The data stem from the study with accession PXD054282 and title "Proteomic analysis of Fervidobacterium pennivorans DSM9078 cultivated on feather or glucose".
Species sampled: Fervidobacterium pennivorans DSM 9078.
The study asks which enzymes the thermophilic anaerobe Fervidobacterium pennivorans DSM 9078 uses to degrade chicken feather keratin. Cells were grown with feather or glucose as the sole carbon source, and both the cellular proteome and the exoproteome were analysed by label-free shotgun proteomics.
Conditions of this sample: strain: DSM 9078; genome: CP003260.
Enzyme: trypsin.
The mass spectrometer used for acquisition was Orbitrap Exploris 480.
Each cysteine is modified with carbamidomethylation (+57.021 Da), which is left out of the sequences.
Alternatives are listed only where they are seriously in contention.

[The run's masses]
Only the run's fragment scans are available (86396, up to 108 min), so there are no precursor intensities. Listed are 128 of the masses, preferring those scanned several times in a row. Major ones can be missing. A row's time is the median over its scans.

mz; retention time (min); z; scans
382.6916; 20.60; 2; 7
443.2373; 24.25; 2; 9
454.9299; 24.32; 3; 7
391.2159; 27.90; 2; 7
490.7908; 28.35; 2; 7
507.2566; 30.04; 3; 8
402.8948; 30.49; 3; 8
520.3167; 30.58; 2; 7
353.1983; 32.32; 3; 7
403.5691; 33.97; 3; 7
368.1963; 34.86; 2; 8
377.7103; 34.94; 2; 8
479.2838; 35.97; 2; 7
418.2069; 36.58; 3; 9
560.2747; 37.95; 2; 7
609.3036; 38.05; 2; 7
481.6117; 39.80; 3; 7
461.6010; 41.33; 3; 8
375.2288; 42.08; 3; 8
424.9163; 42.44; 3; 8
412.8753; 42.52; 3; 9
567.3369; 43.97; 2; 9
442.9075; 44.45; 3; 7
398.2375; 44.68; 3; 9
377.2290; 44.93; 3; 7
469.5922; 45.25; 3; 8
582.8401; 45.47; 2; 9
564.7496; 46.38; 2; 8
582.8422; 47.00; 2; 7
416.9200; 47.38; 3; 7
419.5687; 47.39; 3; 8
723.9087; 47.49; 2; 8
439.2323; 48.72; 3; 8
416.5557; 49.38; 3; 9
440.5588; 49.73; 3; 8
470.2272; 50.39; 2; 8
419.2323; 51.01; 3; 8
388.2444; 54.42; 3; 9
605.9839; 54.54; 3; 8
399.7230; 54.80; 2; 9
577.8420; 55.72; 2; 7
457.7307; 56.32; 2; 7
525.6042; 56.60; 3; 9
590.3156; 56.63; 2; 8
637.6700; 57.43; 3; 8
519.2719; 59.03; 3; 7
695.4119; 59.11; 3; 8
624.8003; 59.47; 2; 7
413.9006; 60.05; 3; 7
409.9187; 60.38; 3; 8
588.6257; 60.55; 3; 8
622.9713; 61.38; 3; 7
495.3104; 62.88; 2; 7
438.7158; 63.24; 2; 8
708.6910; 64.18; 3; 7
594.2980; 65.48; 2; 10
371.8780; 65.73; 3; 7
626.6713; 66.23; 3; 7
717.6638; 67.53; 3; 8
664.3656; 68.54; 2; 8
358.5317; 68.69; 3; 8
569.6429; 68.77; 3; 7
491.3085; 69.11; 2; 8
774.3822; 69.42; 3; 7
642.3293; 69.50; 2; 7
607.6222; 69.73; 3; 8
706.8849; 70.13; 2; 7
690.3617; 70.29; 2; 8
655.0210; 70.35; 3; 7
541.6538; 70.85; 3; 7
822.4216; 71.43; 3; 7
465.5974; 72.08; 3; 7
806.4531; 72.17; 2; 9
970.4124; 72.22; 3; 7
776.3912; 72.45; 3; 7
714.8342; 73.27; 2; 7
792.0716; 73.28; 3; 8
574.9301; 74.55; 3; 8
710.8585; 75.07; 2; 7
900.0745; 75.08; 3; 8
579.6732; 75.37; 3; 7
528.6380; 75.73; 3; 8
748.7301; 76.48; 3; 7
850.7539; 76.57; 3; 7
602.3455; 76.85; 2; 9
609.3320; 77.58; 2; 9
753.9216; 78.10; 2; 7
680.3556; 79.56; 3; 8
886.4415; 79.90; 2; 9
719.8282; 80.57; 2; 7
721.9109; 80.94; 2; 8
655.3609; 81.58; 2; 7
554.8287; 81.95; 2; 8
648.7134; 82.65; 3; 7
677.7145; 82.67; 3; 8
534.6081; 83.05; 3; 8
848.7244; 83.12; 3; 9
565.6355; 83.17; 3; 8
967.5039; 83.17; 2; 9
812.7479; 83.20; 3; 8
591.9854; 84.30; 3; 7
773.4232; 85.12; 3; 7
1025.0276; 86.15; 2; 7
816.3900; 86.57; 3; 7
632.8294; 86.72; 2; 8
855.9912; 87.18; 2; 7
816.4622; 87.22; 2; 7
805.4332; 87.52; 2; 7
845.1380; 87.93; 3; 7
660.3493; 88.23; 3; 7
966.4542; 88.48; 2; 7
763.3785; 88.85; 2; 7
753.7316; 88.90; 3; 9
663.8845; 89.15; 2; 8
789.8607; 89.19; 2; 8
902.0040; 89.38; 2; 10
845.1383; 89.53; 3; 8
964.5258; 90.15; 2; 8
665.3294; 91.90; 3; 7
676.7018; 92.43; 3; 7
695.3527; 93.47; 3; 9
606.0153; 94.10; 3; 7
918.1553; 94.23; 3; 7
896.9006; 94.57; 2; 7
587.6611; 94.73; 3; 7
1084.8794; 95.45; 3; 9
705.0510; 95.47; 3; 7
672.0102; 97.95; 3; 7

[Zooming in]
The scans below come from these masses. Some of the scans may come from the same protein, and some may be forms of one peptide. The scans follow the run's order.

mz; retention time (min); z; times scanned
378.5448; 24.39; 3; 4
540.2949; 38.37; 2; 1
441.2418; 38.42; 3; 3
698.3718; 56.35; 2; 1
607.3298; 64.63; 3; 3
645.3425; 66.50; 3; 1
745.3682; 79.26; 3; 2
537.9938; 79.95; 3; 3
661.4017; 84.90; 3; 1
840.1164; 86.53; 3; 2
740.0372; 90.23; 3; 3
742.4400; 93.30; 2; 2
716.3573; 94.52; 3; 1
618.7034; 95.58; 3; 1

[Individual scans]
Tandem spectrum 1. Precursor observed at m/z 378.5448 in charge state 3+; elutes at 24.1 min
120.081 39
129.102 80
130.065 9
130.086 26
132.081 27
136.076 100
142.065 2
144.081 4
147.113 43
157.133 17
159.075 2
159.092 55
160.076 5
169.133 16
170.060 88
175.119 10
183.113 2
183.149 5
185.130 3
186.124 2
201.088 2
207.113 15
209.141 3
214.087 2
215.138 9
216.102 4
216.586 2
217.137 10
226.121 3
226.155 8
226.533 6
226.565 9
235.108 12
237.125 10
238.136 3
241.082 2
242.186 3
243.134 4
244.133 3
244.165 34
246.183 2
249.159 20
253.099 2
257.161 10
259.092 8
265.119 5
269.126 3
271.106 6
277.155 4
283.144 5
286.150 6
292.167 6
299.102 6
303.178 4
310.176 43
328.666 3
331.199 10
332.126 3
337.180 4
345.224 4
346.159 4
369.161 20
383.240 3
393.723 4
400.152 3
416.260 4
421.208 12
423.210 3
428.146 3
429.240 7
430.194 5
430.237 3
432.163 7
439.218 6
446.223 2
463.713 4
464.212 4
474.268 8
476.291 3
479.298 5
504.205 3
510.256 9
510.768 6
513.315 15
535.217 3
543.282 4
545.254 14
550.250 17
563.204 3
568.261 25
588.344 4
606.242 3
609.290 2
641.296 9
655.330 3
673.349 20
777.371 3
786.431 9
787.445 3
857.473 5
First choice: IYAIKDGEPK
Confidence in the match: uncertain
Other contenders: IYALKDGEPK - uncertain
These differ only by I and L, which have the same mass.
Source protein: Glycine--tRNA ligase beta subunit (glyS, H9UCQ5)
Peak identities (best match): {"imm(Y)": 136.076, "y(1)-H2O": 129.102, "y(1)": 147.113, "y(2)": 244.165, "y(1)-NH3": 130.086, "a(2)": 249.159, "y(6)": 673.349, "y(5)": 545.254, "y(7)": 786.431, "y(2)-H2O": 226.155, "y(8)(2+)": 429.240, "y(9)(2+)": 510.768, "KDGE internal": 430.194, "y(8)": 857.473, "y(6)(2+)": 337.180, "b(2)": 277.155, "y(7)(2+)": 393.723, "y(4)": 430.237, "y(6)-H2O": 655.330, "y(6)-NH3(2+)": 328.666}

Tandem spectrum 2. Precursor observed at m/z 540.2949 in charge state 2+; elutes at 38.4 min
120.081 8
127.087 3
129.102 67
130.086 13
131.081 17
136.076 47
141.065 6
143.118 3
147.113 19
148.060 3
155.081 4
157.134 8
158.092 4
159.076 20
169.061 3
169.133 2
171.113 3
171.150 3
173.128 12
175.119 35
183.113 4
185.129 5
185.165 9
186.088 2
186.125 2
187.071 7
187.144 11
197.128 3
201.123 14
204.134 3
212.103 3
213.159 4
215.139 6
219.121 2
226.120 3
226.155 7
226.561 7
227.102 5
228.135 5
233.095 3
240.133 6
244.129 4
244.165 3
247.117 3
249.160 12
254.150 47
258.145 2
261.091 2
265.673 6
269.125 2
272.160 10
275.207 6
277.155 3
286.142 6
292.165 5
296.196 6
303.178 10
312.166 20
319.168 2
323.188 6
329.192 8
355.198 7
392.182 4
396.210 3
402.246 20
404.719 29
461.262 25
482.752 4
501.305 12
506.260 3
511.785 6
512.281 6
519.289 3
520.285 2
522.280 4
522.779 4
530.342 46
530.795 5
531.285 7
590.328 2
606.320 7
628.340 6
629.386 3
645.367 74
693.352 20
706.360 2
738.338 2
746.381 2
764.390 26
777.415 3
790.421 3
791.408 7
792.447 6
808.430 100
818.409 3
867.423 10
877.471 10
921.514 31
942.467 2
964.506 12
First choice: GTLYDKVQR
Confidence in the match: secure
Source protein: Glycine--tRNA ligase beta subunit (glyS, H9UCQ5)
Peak identities: {"y(6)": 808.430, "y(5)": 645.367, "b(3)-H2O": 254.150, "imm(Y)": 136.076, "y(4)": 530.342, "y(1)": 175.119, "y(7)": 921.514, "y(6)(2+)": 404.719, "y(7)(2+)": 461.262, "y(3)": 402.246, "b(2)": 159.076, "a(2)": 131.081, "LY-CO internal": 249.160, "TL-CO internal": 187.144, "b(3)": 272.160, "y(2)": 303.178, "parent-H2O(2+)": 531.285, "y(6)-NH3": 791.408, "y(5)(2+)": 323.188, "b(2)-H2O": 141.065, "y(8)(2+) iso1": 512.281, "y(5)-NH3": 628.340, "y(8)(2+)": 511.785, "TL internal": 215.139, "y(4)(2+)": 265.673, "VQ internal": 228.135, "y(1)-NH3": 158.092, "DK internal": 244.129, "LYD internal": 392.182, "a(3)": 244.165, "y(6)-H2O": 790.421, "b(7)": 777.415, "YDKV internal": 506.260, "LY internal": 277.155, "TL-H2O internal": 197.128}

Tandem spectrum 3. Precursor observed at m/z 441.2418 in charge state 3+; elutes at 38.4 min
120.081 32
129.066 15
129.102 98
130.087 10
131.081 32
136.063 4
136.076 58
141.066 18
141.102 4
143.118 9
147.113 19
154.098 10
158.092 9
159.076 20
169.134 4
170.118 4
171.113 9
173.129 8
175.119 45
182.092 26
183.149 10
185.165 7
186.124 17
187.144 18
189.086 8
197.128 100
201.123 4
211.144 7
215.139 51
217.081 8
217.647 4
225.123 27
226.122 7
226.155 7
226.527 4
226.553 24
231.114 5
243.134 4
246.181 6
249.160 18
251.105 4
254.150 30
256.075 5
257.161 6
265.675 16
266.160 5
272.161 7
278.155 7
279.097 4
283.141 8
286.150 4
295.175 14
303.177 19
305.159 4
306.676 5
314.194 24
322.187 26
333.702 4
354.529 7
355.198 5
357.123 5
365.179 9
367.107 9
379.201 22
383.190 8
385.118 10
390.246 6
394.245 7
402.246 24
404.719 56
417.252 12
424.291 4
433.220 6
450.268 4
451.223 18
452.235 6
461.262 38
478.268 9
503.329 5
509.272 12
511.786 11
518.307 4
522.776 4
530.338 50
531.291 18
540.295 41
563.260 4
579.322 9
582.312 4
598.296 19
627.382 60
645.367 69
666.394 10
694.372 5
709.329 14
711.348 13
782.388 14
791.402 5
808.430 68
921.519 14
Against scan 2, this peptide measures about 242.13 Da heavier. Shared peaks include that scan's y(4), y(4)(2+), y(5), y(6), y(6)(2+), y(7), y(7)(2+) and y(8)(2+).
First choice: ELGTLYDKVQR
Confidence in the match: secure
Source protein: Glycine--tRNA ligase beta subunit (glyS, H9UCQ5)
Peak identities: {"y(5)": 645.367, "y(6)": 808.430, "imm(Y)": 136.076, "y(6)(2+)": 404.719, "a(2)": 215.139, "y(4)": 530.338, "y(1)": 175.119, "y(9)(2+)": 540.295, "y(7)(2+)": 461.262, "b(2)-H2O": 225.123, "y(3)": 402.246, "y(2)": 303.177, "y(9)-H2O(2+)": 531.291, "y(4)(2+)": 265.675, "y(7)": 921.519, "y(8)(2+)": 511.786, "y(1)-NH3": 158.092, "b(4)-H2O": 383.190, "a(3)": 272.161, "y(4)-NH3(2+)": 257.161, "y(6)-NH3": 791.402, "b(2)": 243.134, "y(2)-NH3": 286.150}

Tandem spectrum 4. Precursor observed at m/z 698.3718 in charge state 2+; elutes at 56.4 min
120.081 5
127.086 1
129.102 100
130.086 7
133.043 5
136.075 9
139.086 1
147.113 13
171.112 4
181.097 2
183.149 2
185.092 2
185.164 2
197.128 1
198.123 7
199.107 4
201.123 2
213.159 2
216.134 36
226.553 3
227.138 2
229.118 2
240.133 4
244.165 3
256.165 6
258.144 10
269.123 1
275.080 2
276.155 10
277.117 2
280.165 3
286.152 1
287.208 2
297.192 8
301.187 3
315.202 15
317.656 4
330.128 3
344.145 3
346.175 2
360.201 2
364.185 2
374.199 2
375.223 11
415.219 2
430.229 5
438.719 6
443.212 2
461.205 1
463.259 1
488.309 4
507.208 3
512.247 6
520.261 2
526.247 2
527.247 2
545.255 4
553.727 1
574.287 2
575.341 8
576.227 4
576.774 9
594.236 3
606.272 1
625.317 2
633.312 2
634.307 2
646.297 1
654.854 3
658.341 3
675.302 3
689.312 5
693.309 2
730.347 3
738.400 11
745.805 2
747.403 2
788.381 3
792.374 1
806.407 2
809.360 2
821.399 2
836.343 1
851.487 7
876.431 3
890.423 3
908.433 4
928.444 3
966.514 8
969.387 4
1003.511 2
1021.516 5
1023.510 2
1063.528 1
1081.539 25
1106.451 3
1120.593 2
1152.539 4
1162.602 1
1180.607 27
First choice: SKVDDIYSIVEK
Confidence in the match: secure
Source protein: Glycine--tRNA ligase beta subunit (glyS, H9UCQ5)
Peak identities: {"y(1)-H2O": 129.102, "b(2)": 216.134, "y(10)": 1180.607, "y(9)": 1081.539, "b(3)": 315.202, "y(1)": 147.113, "y(3)": 375.223, "y(6)": 738.400, "y(2)": 276.155, "y(2)-H2O": 258.144, "imm(Y)": 136.075, "b(3)-H2O": 297.192, "y(5)": 575.341, "y(8)": 966.514, "y(1)-NH3": 130.086, "y(7)": 851.487, "b(2)-H2O": 198.123, "b(4)": 430.229, "b(9)": 1021.516, "b(5)": 545.255, "b(8)": 908.433, "y(4)": 488.309, "b(2)-NH3": 199.107, "b(6)": 658.341, "y(11)(2+)": 654.854, "b(8)-H2O": 890.423, "DDI internal": 344.145, "VDD internal": 330.128, "DDIY internal": 507.208, "SI internal": 201.123, "IYS-H2O internal": 346.175, "b(7)": 821.399, "IV internal": 213.159, "DI internal": 229.118, "VDDI internal": 443.212, "b(10)": 1120.593, "b(9)-H2O": 1003.511, "b(11)(2+)": 625.317, "b(5)-H2O": 527.247, "a(3)": 287.208, "IV-CO internal": 185.164, "IYS internal": 364.185, "y(9)-H2O": 1063.528, "y(10)-H2O": 1162.602}

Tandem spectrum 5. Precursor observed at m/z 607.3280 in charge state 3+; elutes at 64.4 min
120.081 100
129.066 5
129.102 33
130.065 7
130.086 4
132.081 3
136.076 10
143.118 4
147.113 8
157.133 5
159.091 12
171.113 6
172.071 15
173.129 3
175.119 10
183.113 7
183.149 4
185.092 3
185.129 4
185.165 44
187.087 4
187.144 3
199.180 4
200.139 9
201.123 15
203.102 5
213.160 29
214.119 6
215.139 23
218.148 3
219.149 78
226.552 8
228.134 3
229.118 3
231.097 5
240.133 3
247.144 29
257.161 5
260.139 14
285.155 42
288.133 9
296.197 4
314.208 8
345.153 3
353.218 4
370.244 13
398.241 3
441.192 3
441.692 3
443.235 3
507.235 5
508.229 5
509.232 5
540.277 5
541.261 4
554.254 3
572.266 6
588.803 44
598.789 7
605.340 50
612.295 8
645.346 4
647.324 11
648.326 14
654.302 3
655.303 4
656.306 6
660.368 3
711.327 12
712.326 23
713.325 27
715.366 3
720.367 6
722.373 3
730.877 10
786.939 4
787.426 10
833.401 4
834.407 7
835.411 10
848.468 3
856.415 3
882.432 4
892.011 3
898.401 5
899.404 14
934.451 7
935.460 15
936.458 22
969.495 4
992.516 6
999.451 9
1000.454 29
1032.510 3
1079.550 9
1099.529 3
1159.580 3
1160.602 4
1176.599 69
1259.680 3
First choice: FVIGNIPSGSKDPYGLR
Confidence in the match: uncertain
Other contenders: FVIGNLPSGSKDPYGLR - uncertain
These differ only by I and L, which have the same mass.
Source protein: Glycine--tRNA ligase beta subunit (glyS, H9UCQ5)
Peak identities (best match): {"imm(F)": 120.081, "a(2)": 219.149, "y(11)": 1176.599, "y(5)": 605.340, "VI-CO internal": 185.165, "y(11)(2+)": 588.803, "IGN internal": 285.155, "b(2)": 247.144, "VI internal": 213.160, "GN internal": 172.071, "imm(Y)": 136.076, "y(14)(2+)": 730.877, "y(1)": 175.119, "y(15)(2+)": 787.426, "y(10)": 1079.550, "NI-CO internal": 200.139, "PSGSKD internal": 572.266, "IG internal": 171.113, "y(6)": 720.367, "y(9)": 992.516, "y(10)(2+)": 540.277, "y(12)(2+)": 645.346, "IG-CO internal": 143.118, "y(11)-NH3": 1159.580, "PS internal": 185.092, "IGNI internal": 398.241, "y(7)": 848.468, "NI internal": 228.134}

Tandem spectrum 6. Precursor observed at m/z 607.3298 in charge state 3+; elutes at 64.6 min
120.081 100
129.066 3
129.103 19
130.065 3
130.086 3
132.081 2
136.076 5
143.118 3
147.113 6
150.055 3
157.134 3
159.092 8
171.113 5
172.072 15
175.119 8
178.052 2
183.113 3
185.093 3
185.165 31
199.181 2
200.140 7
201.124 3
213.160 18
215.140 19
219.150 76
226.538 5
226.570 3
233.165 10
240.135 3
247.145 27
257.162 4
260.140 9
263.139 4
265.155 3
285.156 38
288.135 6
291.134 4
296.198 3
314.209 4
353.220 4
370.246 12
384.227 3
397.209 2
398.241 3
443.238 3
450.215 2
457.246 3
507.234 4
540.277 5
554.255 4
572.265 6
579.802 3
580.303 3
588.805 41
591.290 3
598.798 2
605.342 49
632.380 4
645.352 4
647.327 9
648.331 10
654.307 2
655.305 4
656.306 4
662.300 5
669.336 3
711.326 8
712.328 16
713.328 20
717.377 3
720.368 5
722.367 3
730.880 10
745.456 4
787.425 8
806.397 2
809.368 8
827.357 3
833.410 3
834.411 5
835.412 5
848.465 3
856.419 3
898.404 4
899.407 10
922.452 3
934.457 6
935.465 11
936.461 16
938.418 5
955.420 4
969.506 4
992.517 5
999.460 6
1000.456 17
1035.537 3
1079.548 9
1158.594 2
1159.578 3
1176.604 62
First choice: FVIGNIPSGSKDPYGLR
Confidence in the match: uncertain
Other contenders: FVIGNLPSGSKDPYGLR - uncertain
These differ only by I and L, which have the same mass.
Source protein: Glycine--tRNA ligase beta subunit (glyS, H9UCQ5)
Peak identities (best match): {"imm(F)": 120.081, "a(2)": 219.150, "y(11)": 1176.604, "y(5)": 605.342, "y(11)(2+)": 588.805, "IGN internal": 285.156, "VI-CO internal": 185.165, "b(2)": 247.145, "VI internal": 213.160, "GN internal": 172.072, "b(13)-NH3(2+)": 648.331, "y(14)(2+)": 730.880, "y(10)": 1079.548, "y(1)": 175.119, "y(15)(2+)": 787.425, "PSGSKD internal": 572.265, "y(6)": 720.368, "imm(Y)": 136.076, "y(9)": 992.517, "IG internal": 171.113, "y(10)(2+)": 540.277, "y(12)(2+)": 645.352, "IGNI internal": 398.241, "y(11)-H2O(2+) iso1": 580.303, "y(11)-H2O(2+)": 579.802, "y(11)-NH3": 1159.578, "y(14)-NH3(2+)": 722.367, "VIGN internal": 384.227, "y(7)": 848.465, "PS internal": 185.093, "IG-CO internal": 143.118, "y(11)-H2O": 1158.594}

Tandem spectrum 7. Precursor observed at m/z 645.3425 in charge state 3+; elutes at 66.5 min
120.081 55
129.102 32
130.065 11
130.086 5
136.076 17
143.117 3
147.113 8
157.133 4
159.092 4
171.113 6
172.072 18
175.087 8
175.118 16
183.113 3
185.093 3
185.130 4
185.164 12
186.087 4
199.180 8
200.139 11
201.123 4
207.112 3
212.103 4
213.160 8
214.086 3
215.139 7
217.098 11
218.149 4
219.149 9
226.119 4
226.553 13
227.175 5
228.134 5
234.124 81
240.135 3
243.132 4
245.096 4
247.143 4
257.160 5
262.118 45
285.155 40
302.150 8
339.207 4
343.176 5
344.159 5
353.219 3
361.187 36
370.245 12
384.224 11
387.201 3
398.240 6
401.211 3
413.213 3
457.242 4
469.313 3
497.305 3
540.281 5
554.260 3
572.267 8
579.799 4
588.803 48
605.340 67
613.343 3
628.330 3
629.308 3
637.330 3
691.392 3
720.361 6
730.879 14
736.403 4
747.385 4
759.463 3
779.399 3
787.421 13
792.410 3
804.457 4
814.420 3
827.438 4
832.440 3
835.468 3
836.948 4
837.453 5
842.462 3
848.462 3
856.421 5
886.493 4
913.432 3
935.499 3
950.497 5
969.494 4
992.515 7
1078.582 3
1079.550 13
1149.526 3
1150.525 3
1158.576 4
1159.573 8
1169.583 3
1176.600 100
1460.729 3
First choice: NFVIGNIPSGSKDPYGLR
Confidence in the match: uncertain
Other contenders: NFVIGNLPSGSKDPYGLR - uncertain
These differ only by I and L, which have the same mass.
Source protein: Glycine--tRNA ligase beta subunit (glyS, H9UCQ5)
Peak identities (best match): {"y(11)": 1176.600, "a(2)": 234.124, "y(5)": 605.340, "imm(F)": 120.081, "y(11)(2+)": 588.803, "b(2)": 262.118, "IGN internal": 285.155, "b(3)": 361.187, "GN internal": 172.072, "imm(Y)": 136.076, "y(1)": 175.118, "y(14)(2+)": 730.879, "y(10)": 1079.550, "y(15)(2+)": 787.421, "VI-CO internal": 185.164, "NI-CO internal": 200.139, "VIGN internal": 384.224, "FV-CO internal": 219.149, "VI internal": 213.160, "y(11)-NH3": 1159.573, "PSGSKD internal": 572.267, "y(9)": 992.515, "IGNI internal": 398.240, "IG internal": 171.113, "y(6)": 720.361, "b(8)-H2O": 837.453, "b(3)-NH3": 344.159, "y(10)(2+)": 540.281, "NI internal": 228.134, "b(3)-H2O": 343.176, "FV internal": 247.143, "y(16)(2+)": 836.948, "y(11)-H2O(2+)": 579.799, "b(4)-NH3": 457.242, "IG-CO internal": 143.117, "PS internal": 185.093, "y(7)": 848.462, "y(8)": 935.499}

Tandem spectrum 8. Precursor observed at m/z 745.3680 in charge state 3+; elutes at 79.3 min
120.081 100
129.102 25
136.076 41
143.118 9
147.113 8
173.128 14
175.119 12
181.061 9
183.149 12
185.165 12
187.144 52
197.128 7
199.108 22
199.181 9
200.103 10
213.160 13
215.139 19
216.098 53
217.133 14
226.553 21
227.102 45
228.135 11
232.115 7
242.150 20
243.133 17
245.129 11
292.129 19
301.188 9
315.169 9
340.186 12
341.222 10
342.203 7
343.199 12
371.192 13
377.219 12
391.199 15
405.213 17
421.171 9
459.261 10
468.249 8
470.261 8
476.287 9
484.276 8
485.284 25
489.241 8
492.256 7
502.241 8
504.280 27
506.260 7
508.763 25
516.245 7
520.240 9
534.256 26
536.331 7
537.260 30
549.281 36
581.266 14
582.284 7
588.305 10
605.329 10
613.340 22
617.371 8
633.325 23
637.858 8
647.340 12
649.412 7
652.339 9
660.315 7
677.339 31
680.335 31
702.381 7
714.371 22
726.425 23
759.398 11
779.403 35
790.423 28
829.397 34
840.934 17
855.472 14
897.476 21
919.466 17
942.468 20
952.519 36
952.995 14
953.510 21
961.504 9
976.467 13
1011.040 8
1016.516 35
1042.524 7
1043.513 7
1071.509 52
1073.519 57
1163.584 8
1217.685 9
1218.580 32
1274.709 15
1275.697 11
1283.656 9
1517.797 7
First choice: ADIGSHVVYEFPELQGIM(+15.99)GR
Confidence in the match: secure
Source protein: Glycine--tRNA ligase beta subunit (glyS, H9UCQ5)
Peak identities: {"imm(F)": 120.081, "y(19)-NH3(2+)": 1073.519, "b(10)": 1071.509, "imm(Y)": 136.076, "y(5)": 549.281, "y(9)-CH4SO": 952.519, "b(8)": 779.403, "y(9)": 1016.516, "b(11)": 1218.580, "b(7)": 680.335, "y(6)": 677.339, "y(7)": 790.423, "y(9)(2+)": 508.763, "y(5)-CH4SO": 485.284, "y(7)-CH4SO": 726.425, "y(6)-CH4SO": 613.340, "b(9)": 942.468, "y(8)": 919.466, "b(6)": 581.266, "y(8)-CH4SO": 855.472, "ELQ internal": 371.192, "y(1)": 175.119, "PEL internal": 340.186, "a(7)": 652.339, "y(10)": 1163.584, "a(10)": 1043.513, "y(4)": 492.256, "y(6)-NH3": 660.315}

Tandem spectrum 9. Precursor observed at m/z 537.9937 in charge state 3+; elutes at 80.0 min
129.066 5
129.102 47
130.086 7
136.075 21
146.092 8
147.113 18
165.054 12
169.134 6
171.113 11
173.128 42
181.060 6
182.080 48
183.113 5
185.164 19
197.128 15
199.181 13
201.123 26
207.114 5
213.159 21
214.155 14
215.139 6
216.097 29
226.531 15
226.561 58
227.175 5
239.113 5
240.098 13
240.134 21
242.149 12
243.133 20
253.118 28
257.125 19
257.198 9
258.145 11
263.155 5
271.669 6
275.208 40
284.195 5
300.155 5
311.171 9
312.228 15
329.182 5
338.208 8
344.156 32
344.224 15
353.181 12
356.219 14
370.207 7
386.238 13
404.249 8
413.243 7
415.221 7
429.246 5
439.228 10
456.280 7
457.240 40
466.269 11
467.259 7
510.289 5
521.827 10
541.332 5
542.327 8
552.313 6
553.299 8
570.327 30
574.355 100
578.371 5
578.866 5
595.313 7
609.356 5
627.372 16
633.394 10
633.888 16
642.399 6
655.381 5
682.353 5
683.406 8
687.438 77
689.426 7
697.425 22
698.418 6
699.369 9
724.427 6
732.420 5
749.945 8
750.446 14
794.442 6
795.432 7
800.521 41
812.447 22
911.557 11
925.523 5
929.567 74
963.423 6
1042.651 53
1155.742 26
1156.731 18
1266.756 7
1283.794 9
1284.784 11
First choice: LSQQIIEILGLEKK
Confidence in the match: secure
Source protein: Glycine--tRNA ligase beta subunit (glyS, H9UCQ5)
Peak identities: {"y(5)": 574.355, "y(6)": 687.438, "y(8)": 929.567, "y(9)": 1042.651, "y(1)-H2O": 129.102, "a(2)": 173.128, "y(7)": 800.521, "b(4)": 457.240, "y(2)": 275.208, "SQQ internal": 344.156, "b(5)": 570.327, "SQ internal": 216.097, "b(2)": 201.123, "y(10)": 1155.742, "b(7)": 812.447, "y(12)-H2O(2+)": 697.425, "EK-H2O internal": 240.134, "IE internal": 243.133, "QQ internal": 257.125, "y(1)": 147.113, "y(11)-NH3(2+)": 633.888, "y(6)(2+)": 344.224, "QI-CO internal": 214.155, "y(13)(2+) iso1": 750.446, "IIE internal": 356.219, "y(3)-H2O": 386.238, "II-CO internal": 199.181, "QI internal": 242.149, "y(8)-H2O": 911.557, "LG internal": 171.113, "EK internal": 258.145, "y(11)-H2O(2+)": 633.394, "y(9)(2+)": 521.827, "b(4)-H2O": 439.228, "b(3)-H2O": 311.171, "y(11)": 1283.794, "y(2)-H2O": 257.198, "a(5)": 542.327, "y(3)": 404.249, "y(13)(2+)": 749.945, "b(6)": 683.406, "b(5)-NH3": 553.299, "IIE-H2O internal": 338.208, "y(11)-NH3": 1266.756, "y(8)-H2O(2+)": 456.280, "b(7)-NH3": 795.432, "y(1)-NH3": 130.086, "QQI internal": 370.207, "IE-CO internal": 215.139, "b(7)-H2O": 794.442, "y(11)(2+)": 642.399, "b(13)-H2O(2+)": 724.427, "b(5)-H2O": 552.313, "y(10)(2+)": 578.371, "b(3)": 329.182, "II internal": 227.175, "a(4)": 429.246, "GLE internal": 300.155, "ILG internal": 284.195, "b(8)": 925.523, "b(2)-H2O": 183.113}

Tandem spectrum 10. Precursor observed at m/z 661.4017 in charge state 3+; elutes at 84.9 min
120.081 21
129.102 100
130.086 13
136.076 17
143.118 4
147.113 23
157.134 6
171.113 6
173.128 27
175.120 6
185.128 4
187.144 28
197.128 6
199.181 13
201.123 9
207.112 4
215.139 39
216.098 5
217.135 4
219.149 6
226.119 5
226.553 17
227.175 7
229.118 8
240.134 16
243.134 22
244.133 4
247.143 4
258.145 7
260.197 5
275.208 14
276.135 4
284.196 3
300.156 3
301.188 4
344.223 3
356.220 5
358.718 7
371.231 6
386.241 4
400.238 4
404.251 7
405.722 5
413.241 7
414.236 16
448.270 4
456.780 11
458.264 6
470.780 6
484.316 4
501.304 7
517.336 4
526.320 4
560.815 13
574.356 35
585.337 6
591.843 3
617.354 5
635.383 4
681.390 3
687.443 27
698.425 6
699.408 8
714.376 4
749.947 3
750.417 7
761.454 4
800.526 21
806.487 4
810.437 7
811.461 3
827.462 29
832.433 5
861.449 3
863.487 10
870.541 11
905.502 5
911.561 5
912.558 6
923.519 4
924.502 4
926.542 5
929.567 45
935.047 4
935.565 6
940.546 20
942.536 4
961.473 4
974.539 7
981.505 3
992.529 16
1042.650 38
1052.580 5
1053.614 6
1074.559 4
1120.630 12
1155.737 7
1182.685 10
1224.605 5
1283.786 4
Compared with scan 9, this peptide measures about 370.22 Da heavier. Shared peaks include that scan's y(6), y(6)(2+), y(7), y(8), y(9), y(10), y(11) and y(13)(2+). Moved by the same mass: that scan's b(3) to 699.408 (b(6) here), b(4) to 827.462 (b(7) here), b(5) to 940.546 (b(8) here), b(7) to 1182.685 (b(10) here).
First choice: IEKLSQQIIEILGLEKK
Confidence in the match: secure
Source protein: Glycine--tRNA ligase beta subunit (glyS, H9UCQ5)
Peak identities: {"y(1)-H2O": 129.102, "y(8)": 929.567, "a(2)": 215.139, "y(9)": 1042.650, "y(5)": 574.356, "b(7)": 827.462, "LS-CO internal": 173.128, "y(6)": 687.443, "y(1)": 147.113, "b(2)": 243.134, "y(7)": 800.526, "b(8)": 940.546, "EK-H2O internal": 240.134, "b(7)(2+)": 414.236, "y(2)": 275.208, "II-CO internal": 199.181, "y(1)-NH3": 130.086, "y(15)(2+)": 870.541, "y(8)-NH3(2+)": 456.780, "b(10)": 1182.685, "LS internal": 201.123, "b(6)": 699.408, "b(7)-NH3": 810.437, "y(3)": 404.251, "II internal": 227.175, "EK internal": 258.145, "EILG internal": 413.241, "y(10)": 1155.737, "LG internal": 171.113, "b(8)(2+)": 470.780, "EKLS internal": 458.264, "b(3)": 371.231, "y(8)-H2O iso1": 912.558, "y(8)-H2O": 911.561, "b(7)-NH3(2+)": 405.722, "SQ internal": 216.098, "IIE internal": 356.220, "y(16)-NH3(2+)": 926.542, "y(4)": 517.336, "y(16)(2+)": 935.047, "LG-CO internal": 143.118, "b(4)": 484.316, "b(8)-NH3": 923.519, "y(14)(2+)": 806.487, "y(3)-H2O": 386.241, "y(11)": 1283.786, "b(10)(2+)": 591.843, "GLE internal": 300.156, "ILG internal": 284.196, "y(13)(2+)": 749.947, "y(6)(2+)": 344.223, "b(6)-H2O": 681.390}

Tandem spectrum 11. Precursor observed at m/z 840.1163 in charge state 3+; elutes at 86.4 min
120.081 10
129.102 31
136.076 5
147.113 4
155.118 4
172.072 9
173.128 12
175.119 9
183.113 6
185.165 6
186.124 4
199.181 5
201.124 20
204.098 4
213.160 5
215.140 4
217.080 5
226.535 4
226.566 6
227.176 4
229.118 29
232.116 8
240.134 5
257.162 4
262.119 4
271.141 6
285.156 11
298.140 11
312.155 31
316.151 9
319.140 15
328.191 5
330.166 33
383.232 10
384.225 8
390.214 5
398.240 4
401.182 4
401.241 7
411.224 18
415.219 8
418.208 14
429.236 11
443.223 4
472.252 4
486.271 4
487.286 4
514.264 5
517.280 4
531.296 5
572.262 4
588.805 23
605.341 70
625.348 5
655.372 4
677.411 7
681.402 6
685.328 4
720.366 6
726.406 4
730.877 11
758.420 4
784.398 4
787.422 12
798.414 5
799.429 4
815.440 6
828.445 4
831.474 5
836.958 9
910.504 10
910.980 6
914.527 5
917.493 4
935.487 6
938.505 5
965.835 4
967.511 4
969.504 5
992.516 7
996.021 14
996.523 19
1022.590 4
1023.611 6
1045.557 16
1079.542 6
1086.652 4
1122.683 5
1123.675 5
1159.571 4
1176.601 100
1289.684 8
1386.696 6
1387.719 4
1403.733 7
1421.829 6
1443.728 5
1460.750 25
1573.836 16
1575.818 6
First choice: IDTVVGNFVIGNIPSGSKDPYGLR
Confidence in the match: uncertain
Other contenders: IDTVVGNFVIGNLPSGSKDPYGLR - uncertain
These differ only by I and L, which have the same mass.
Source protein: Glycine--tRNA ligase beta subunit (glyS, H9UCQ5)
Peak identities (best match): {"y(11)": 1176.601, "y(5)": 605.341, "b(3)": 330.166, "b(3)-H2O": 312.155, "b(2)": 229.118, "y(14)": 1460.750, "y(11)(2+)": 588.805, "a(2)": 201.124, "y(19)(2+) iso1": 996.523, "b(4)-H2O": 411.224, "y(20)(2+)": 1045.557, "y(15)": 1573.836, "GNF internal": 319.140, "y(19)(2+)": 996.021, "VGNF internal": 418.208, "y(15)(2+)": 787.422, "DTV-H2O internal": 298.140, "y(14)(2+)": 730.877, "IGN internal": 285.156, "b(4)": 429.236, "imm(F)": 120.081, "y(1)": 175.119, "GN internal": 172.072, "y(16)(2+)": 836.958, "DTV internal": 316.151, "y(12)": 1289.684, "DTVV internal": 415.219, "VIGN internal": 384.225, "a(4)": 401.241, "y(9)": 992.516, "y(13)": 1403.733, "VGN internal": 271.141, "y(13)-NH3": 1386.696, "y(10)": 1079.542, "y(8)": 935.487, "VI-CO internal": 185.165, "y(6)": 720.366, "imm(Y)": 136.076, "VI internal": 213.160, "DT internal": 217.080, "y(14)-NH3": 1443.728, "NF internal": 262.119, "y(18)(2+)": 967.511, "y(11)-NH3": 1159.571, "y(8)-H2O": 917.493, "IGNI internal": 398.240, "y(16)-NH3(2+)": 828.445}

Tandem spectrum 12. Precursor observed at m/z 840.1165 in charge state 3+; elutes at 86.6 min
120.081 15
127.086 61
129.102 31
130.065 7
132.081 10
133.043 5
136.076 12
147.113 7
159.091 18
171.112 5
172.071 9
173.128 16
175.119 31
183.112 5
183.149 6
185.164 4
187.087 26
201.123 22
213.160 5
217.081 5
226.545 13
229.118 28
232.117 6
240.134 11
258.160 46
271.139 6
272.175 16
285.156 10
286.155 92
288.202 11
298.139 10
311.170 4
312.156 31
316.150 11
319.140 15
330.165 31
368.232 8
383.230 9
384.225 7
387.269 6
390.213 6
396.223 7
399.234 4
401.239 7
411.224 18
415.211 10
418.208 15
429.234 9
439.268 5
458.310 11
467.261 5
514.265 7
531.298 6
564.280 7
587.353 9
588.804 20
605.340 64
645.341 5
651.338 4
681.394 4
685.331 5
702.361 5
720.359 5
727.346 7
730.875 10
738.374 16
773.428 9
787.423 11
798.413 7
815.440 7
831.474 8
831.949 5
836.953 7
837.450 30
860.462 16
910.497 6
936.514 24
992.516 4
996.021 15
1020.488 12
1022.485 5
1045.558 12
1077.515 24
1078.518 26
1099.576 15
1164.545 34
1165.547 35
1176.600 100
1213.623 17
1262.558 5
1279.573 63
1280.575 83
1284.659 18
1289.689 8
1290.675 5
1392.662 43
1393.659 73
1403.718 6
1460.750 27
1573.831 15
First choice: IDTVVGNFVIGNIPSGSKDPYGLR
Confidence in the match: uncertain
Other contenders: IDTVVGNFVIGNLPSGSKDPYGLR - uncertain
These differ only by I and L, which have the same mass.
Source protein: Glycine--tRNA ligase beta subunit (glyS, H9UCQ5)
Peak identities (best match): {"y(11)": 1176.600, "y(5)": 605.340, "b(3)": 330.165, "y(1)": 175.119, "b(3)-H2O": 312.156, "b(2)": 229.118, "y(14)": 1460.750, "a(2)": 201.123, "y(11)(2+)": 588.804, "b(4)-H2O": 411.224, "GNF internal": 319.140, "y(19)(2+)": 996.021, "y(15)": 1573.831, "VGNF internal": 418.208, "imm(F)": 120.081, "y(20)(2+)": 1045.558, "imm(Y)": 136.076, "y(2)": 288.202, "DTV internal": 316.150, "y(15)(2+)": 787.423, "y(14)(2+)": 730.875, "IGN internal": 285.156, "DTV-H2O internal": 298.139, "b(4)": 429.234, "y(12)": 1289.689, "y(16)(2+)": 836.953, "VIGN internal": 384.225, "a(4)": 401.239, "y(17)(2+)": 910.497, "y(13)": 1403.718, "VGN internal": 271.139, "y(13)(2+)": 702.361, "y(6)": 720.359, "y(12)(2+)": 645.341, "y(9)": 992.516}

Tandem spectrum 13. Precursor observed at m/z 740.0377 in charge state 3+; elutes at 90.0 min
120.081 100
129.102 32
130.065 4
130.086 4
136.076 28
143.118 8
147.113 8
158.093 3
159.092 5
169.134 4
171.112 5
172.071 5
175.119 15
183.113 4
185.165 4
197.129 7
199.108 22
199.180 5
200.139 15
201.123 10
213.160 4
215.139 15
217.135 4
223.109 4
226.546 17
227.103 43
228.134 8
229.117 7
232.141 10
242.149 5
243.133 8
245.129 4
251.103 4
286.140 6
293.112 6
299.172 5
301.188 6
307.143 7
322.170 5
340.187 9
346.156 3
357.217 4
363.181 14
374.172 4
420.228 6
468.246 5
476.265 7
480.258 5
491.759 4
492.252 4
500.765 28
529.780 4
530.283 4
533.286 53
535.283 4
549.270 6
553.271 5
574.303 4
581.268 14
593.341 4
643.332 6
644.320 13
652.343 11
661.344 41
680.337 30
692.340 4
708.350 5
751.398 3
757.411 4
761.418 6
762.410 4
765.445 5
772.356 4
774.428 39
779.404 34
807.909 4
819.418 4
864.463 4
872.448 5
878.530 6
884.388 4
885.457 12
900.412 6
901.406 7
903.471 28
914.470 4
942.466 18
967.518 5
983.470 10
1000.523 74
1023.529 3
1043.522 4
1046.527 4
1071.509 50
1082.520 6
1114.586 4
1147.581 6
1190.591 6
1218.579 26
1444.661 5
Relative to scan 8, this peptide measures about 15.99 Da lighter. The peaks in common include scan 8's b(6), b(7), b(8), b(9), b(10), b(11) and y(1). Moved by the same mass: scan 8's y(4) to 476.265, y(5) to 533.286, y(6) to 661.344, y(7) to 774.428, y(8) to 903.471.
First choice: ADIGSHVVYEFPELQGIMGR
Confidence in the match: secure
Source protein: Glycine--tRNA ligase beta subunit (glyS, H9UCQ5)
Peak identities: {"imm(F)": 120.081, "y(9)": 1000.523, "y(5)": 533.286, "b(10)": 1071.509, "PE internal": 227.103, "y(6)": 661.344, "y(7)": 774.428, "b(8)": 779.404, "b(7)": 680.337, "imm(Y)": 136.076, "y(9)(2+)": 500.765, "y(8)": 903.471, "b(11)": 1218.579, "PE-CO internal": 199.108, "b(9)": 942.466, "y(1)": 175.119, "EL-CO internal": 215.139, "b(6)": 581.268, "y(3)": 363.181, "y(6)-NH3": 644.320, "y(8)-H2O": 885.457, "a(7)": 652.343, "y(2)": 232.141, "DI-CO internal": 201.123, "PEL internal": 340.187, "IG-CO internal": 143.118, "EL internal": 243.133, "y(4)": 476.265, "DI internal": 229.117, "a(11)": 1190.591, "DIG internal": 286.140, "YE internal": 293.112, "PELQ internal": 468.246, "IG internal": 171.112, "LQ internal": 242.149, "b(13)": 1444.661, "a(6)": 553.271, "LQG internal": 299.172, "y(9)-NH3(2+)": 492.252, "a(10)": 1043.522, "y(9)-H2O(2+)": 491.759, "FP-CO internal": 217.135, "EFP internal": 374.172, "y(10)(2+)": 574.303, "a(9)": 914.470, "y(14)(2+)": 819.418, "FP internal": 245.129, "y(1)-NH3": 158.093, "y(3)-NH3": 346.156}

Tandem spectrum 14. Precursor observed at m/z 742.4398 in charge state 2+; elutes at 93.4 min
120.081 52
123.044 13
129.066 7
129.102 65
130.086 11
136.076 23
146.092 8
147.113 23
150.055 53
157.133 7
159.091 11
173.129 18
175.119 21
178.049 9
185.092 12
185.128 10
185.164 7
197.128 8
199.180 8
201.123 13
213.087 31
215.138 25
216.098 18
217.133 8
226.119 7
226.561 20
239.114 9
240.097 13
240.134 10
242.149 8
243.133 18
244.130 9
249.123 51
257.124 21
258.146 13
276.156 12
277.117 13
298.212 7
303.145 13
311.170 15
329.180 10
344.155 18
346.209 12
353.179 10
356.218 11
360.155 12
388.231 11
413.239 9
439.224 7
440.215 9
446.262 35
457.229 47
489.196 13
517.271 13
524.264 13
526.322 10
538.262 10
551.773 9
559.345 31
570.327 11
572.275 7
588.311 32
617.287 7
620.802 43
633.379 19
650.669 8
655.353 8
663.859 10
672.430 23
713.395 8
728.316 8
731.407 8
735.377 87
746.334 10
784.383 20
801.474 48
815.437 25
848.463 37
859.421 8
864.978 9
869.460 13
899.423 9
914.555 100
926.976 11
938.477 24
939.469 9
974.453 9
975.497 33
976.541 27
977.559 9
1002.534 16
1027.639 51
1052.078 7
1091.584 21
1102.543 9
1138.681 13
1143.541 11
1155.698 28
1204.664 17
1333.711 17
Against scan 9, this peptide measures about 128.09 Da lighter. Recurring here: that scan's b(2), b(3), b(5) and y(1). Moved by the same mass: scan 9's y(3) to 276.156 (y(2) here), y(5) to 446.262 (y(4) here), y(6) to 559.345 (y(5) here), y(7) to 672.430 (y(6) here), y(8) to 801.474 (y(7) here).
First choice: LSQQIIEILGLEK
Confidence in the match: secure
Source protein: Glycine--tRNA ligase beta subunit (glyS, H9UCQ5)
Peak identities: {"y(8)": 914.555, "y(1)-H2O": 129.102, "y(9)": 1027.639, "y(7)": 801.474, "y(4)": 446.262, "y(5)": 559.345, "y(10)": 1155.698, "y(1)": 147.113, "y(6)": 672.430, "y(11)-H2O(2+)": 633.379, "SQQ internal": 344.155, "a(2)": 173.129, "b(3)-H2O": 311.170, "y(2)-H2O": 258.146, "y(10)-NH3": 1138.681, "b(2)": 201.123, "y(2)": 276.156, "y(1)-NH3": 130.086, "IIE internal": 356.218, "b(5)": 570.327, "b(3)": 329.180, "EILG internal": 413.239, "b(4)-NH3": 440.215}

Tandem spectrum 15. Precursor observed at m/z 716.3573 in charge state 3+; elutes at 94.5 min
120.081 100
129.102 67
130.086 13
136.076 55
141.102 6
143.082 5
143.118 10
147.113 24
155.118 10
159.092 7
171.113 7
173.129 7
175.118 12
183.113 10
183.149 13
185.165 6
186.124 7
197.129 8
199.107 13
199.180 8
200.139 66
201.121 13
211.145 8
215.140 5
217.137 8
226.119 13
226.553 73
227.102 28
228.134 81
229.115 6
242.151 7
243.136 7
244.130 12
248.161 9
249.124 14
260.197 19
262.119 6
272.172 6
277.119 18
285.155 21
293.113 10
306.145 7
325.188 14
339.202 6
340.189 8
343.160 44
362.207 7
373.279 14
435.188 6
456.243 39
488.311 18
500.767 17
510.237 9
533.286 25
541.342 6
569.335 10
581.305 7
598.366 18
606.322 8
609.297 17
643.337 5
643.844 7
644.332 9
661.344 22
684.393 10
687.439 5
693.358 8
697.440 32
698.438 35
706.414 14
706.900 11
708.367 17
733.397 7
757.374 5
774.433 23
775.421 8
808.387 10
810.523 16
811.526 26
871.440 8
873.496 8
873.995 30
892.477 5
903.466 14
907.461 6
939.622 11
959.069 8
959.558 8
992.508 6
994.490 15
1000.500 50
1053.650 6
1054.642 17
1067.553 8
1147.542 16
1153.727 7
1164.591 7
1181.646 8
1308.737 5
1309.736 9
Compared with scan 13, this peptide measures about 71.04 Da lighter. Shared peaks include that scan's y(1), y(5), y(6), y(7), y(8) and y(9)(2+). Moved by the same mass: that scan's b(6) to 510.237 (b(5) here), b(7) to 609.297 (b(6) here), b(8) to 708.367 (b(7) here), b(9) to 871.440 (b(8) here), b(11) to 1147.542 (b(10) here).
First choice: DIGSHVVYEFPELQGIMGR
Confidence in the match: secure
Source protein: Glycine--tRNA ligase beta subunit (glyS, H9UCQ5)
Peak identities: {"imm(F)": 120.081, "imm(Y)": 136.076, "y(5)": 533.286, "y(7)": 774.433, "y(6)": 661.344, "b(6)": 609.297, "b(7)": 708.367, "y(9)(2+)": 500.767, "b(10)": 1147.542, "y(8)": 903.466, "a(2)": 201.121, "y(1)": 175.118, "b(5)": 510.237, "b(8)": 871.440, "PEL internal": 340.189, "VVY internal": 362.207, "a(6)": 581.305, "b(2)": 229.115}

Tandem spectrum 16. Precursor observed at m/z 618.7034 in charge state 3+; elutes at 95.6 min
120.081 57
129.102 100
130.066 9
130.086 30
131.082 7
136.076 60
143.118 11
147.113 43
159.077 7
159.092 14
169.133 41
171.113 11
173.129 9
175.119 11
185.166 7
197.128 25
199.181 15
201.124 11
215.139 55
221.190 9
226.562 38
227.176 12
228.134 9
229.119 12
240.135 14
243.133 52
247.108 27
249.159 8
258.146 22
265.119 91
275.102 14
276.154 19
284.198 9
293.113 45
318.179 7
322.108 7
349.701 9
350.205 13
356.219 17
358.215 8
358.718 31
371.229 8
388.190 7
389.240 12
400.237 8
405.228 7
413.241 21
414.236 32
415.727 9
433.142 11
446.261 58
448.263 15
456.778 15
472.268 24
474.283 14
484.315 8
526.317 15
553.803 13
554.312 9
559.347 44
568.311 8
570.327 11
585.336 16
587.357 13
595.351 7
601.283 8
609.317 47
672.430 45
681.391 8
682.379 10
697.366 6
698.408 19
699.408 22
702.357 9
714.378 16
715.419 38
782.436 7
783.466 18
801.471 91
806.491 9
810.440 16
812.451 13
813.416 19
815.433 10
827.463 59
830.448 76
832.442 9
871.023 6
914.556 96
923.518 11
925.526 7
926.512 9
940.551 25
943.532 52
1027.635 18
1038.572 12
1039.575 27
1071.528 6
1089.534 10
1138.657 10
Compared with scan 10, the neutral mass is about 128.09 Da lighter. The peaks in common include scan 10's b(2), b(3), b(4), b(6), b(7), b(7)(2+), b(8) and y(1). Shifted by that mass: that scan's y(3) to 276.154 (y(2) here), y(4) to 389.240 (y(3) here), y(5) to 446.261 (y(4) here), y(6) to 559.347 (y(5) here), y(7) to 672.430 (y(6) here).
First choice: IEKLSQQIIEILGLEK
Confidence in the match: secure
Source protein: Glycine--tRNA ligase beta subunit (glyS, H9UCQ5)
Peak identities: {"y(1)-H2O": 129.102, "y(8)": 914.556, "y(7)": 801.471, "b(7)": 827.463, "y(4)": 446.261, "a(2)": 215.139, "b(2)": 243.133, "y(6)": 672.430, "y(5)": 559.347, "y(1)": 147.113, "b(7)(2+)": 414.236, "y(1)-NH3": 130.086, "b(8)": 940.551, "y(2)-H2O": 258.146, "b(6)": 699.408, "EILG internal": 413.241, "y(2)": 276.154, "y(9)": 1027.635, "y(7)-H2O": 783.466, "IIE internal": 356.219, "b(7)-NH3": 810.440, "b(6)(2+)": 350.205, "y(3)": 389.240, "b(8)-NH3": 923.518, "y(10)-NH3": 1138.657, "b(6)-NH3": 682.379, "y(14)(2+)": 806.491, "ILG internal": 284.198, "y(2)-NH3(2+)": 130.066, "b(5)-NH3": 554.312, "b(3)": 371.229, "b(4)": 484.315, "b(6)-H2O": 681.391, "b(7)-H2O(2+)": 405.228}

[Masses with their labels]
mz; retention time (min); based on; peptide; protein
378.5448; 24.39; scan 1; IYAIKDGEPK (I or L uncertain); glyS
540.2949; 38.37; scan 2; GTLYDKVQR; glyS
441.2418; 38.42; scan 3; ELGTLYDKVQR; glyS
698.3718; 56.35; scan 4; SKVDDIYSIVEK; glyS
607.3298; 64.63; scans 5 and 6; FVIGNIPSGSKDPYGLR (I or L uncertain); glyS
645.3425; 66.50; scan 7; NFVIGNIPSGSKDPYGLR (I or L uncertain); glyS
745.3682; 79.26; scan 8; ADIGSHVVYEFPELQGIM(+15.99)GR; glyS
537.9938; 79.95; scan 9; LSQQIIEILGLEKK; glyS
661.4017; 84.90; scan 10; IEKLSQQIIEILGLEKK; glyS
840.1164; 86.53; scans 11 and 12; IDTVVGNFVIGNIPSGSKDPYGLR (I or L uncertain); glyS
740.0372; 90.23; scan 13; ADIGSHVVYEFPELQGIMGR; glyS
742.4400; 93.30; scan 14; LSQQIIEILGLEK; glyS
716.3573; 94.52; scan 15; DIGSHVVYEFPELQGIMGR; glyS
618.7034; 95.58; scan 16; IEKLSQQIIEILGLEK; glyS

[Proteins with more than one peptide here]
- Scans 1, 2, 3, 4, 5, 6, 7, 8, 9, 10, 11, 12, 13, 14, 15 and 16: 13 peptides of Glycine--tRNA ligase beta subunit (glyS, H9UCQ5). These scans cover residues 348-375, 388-417 and 445-480 of its 670 residues.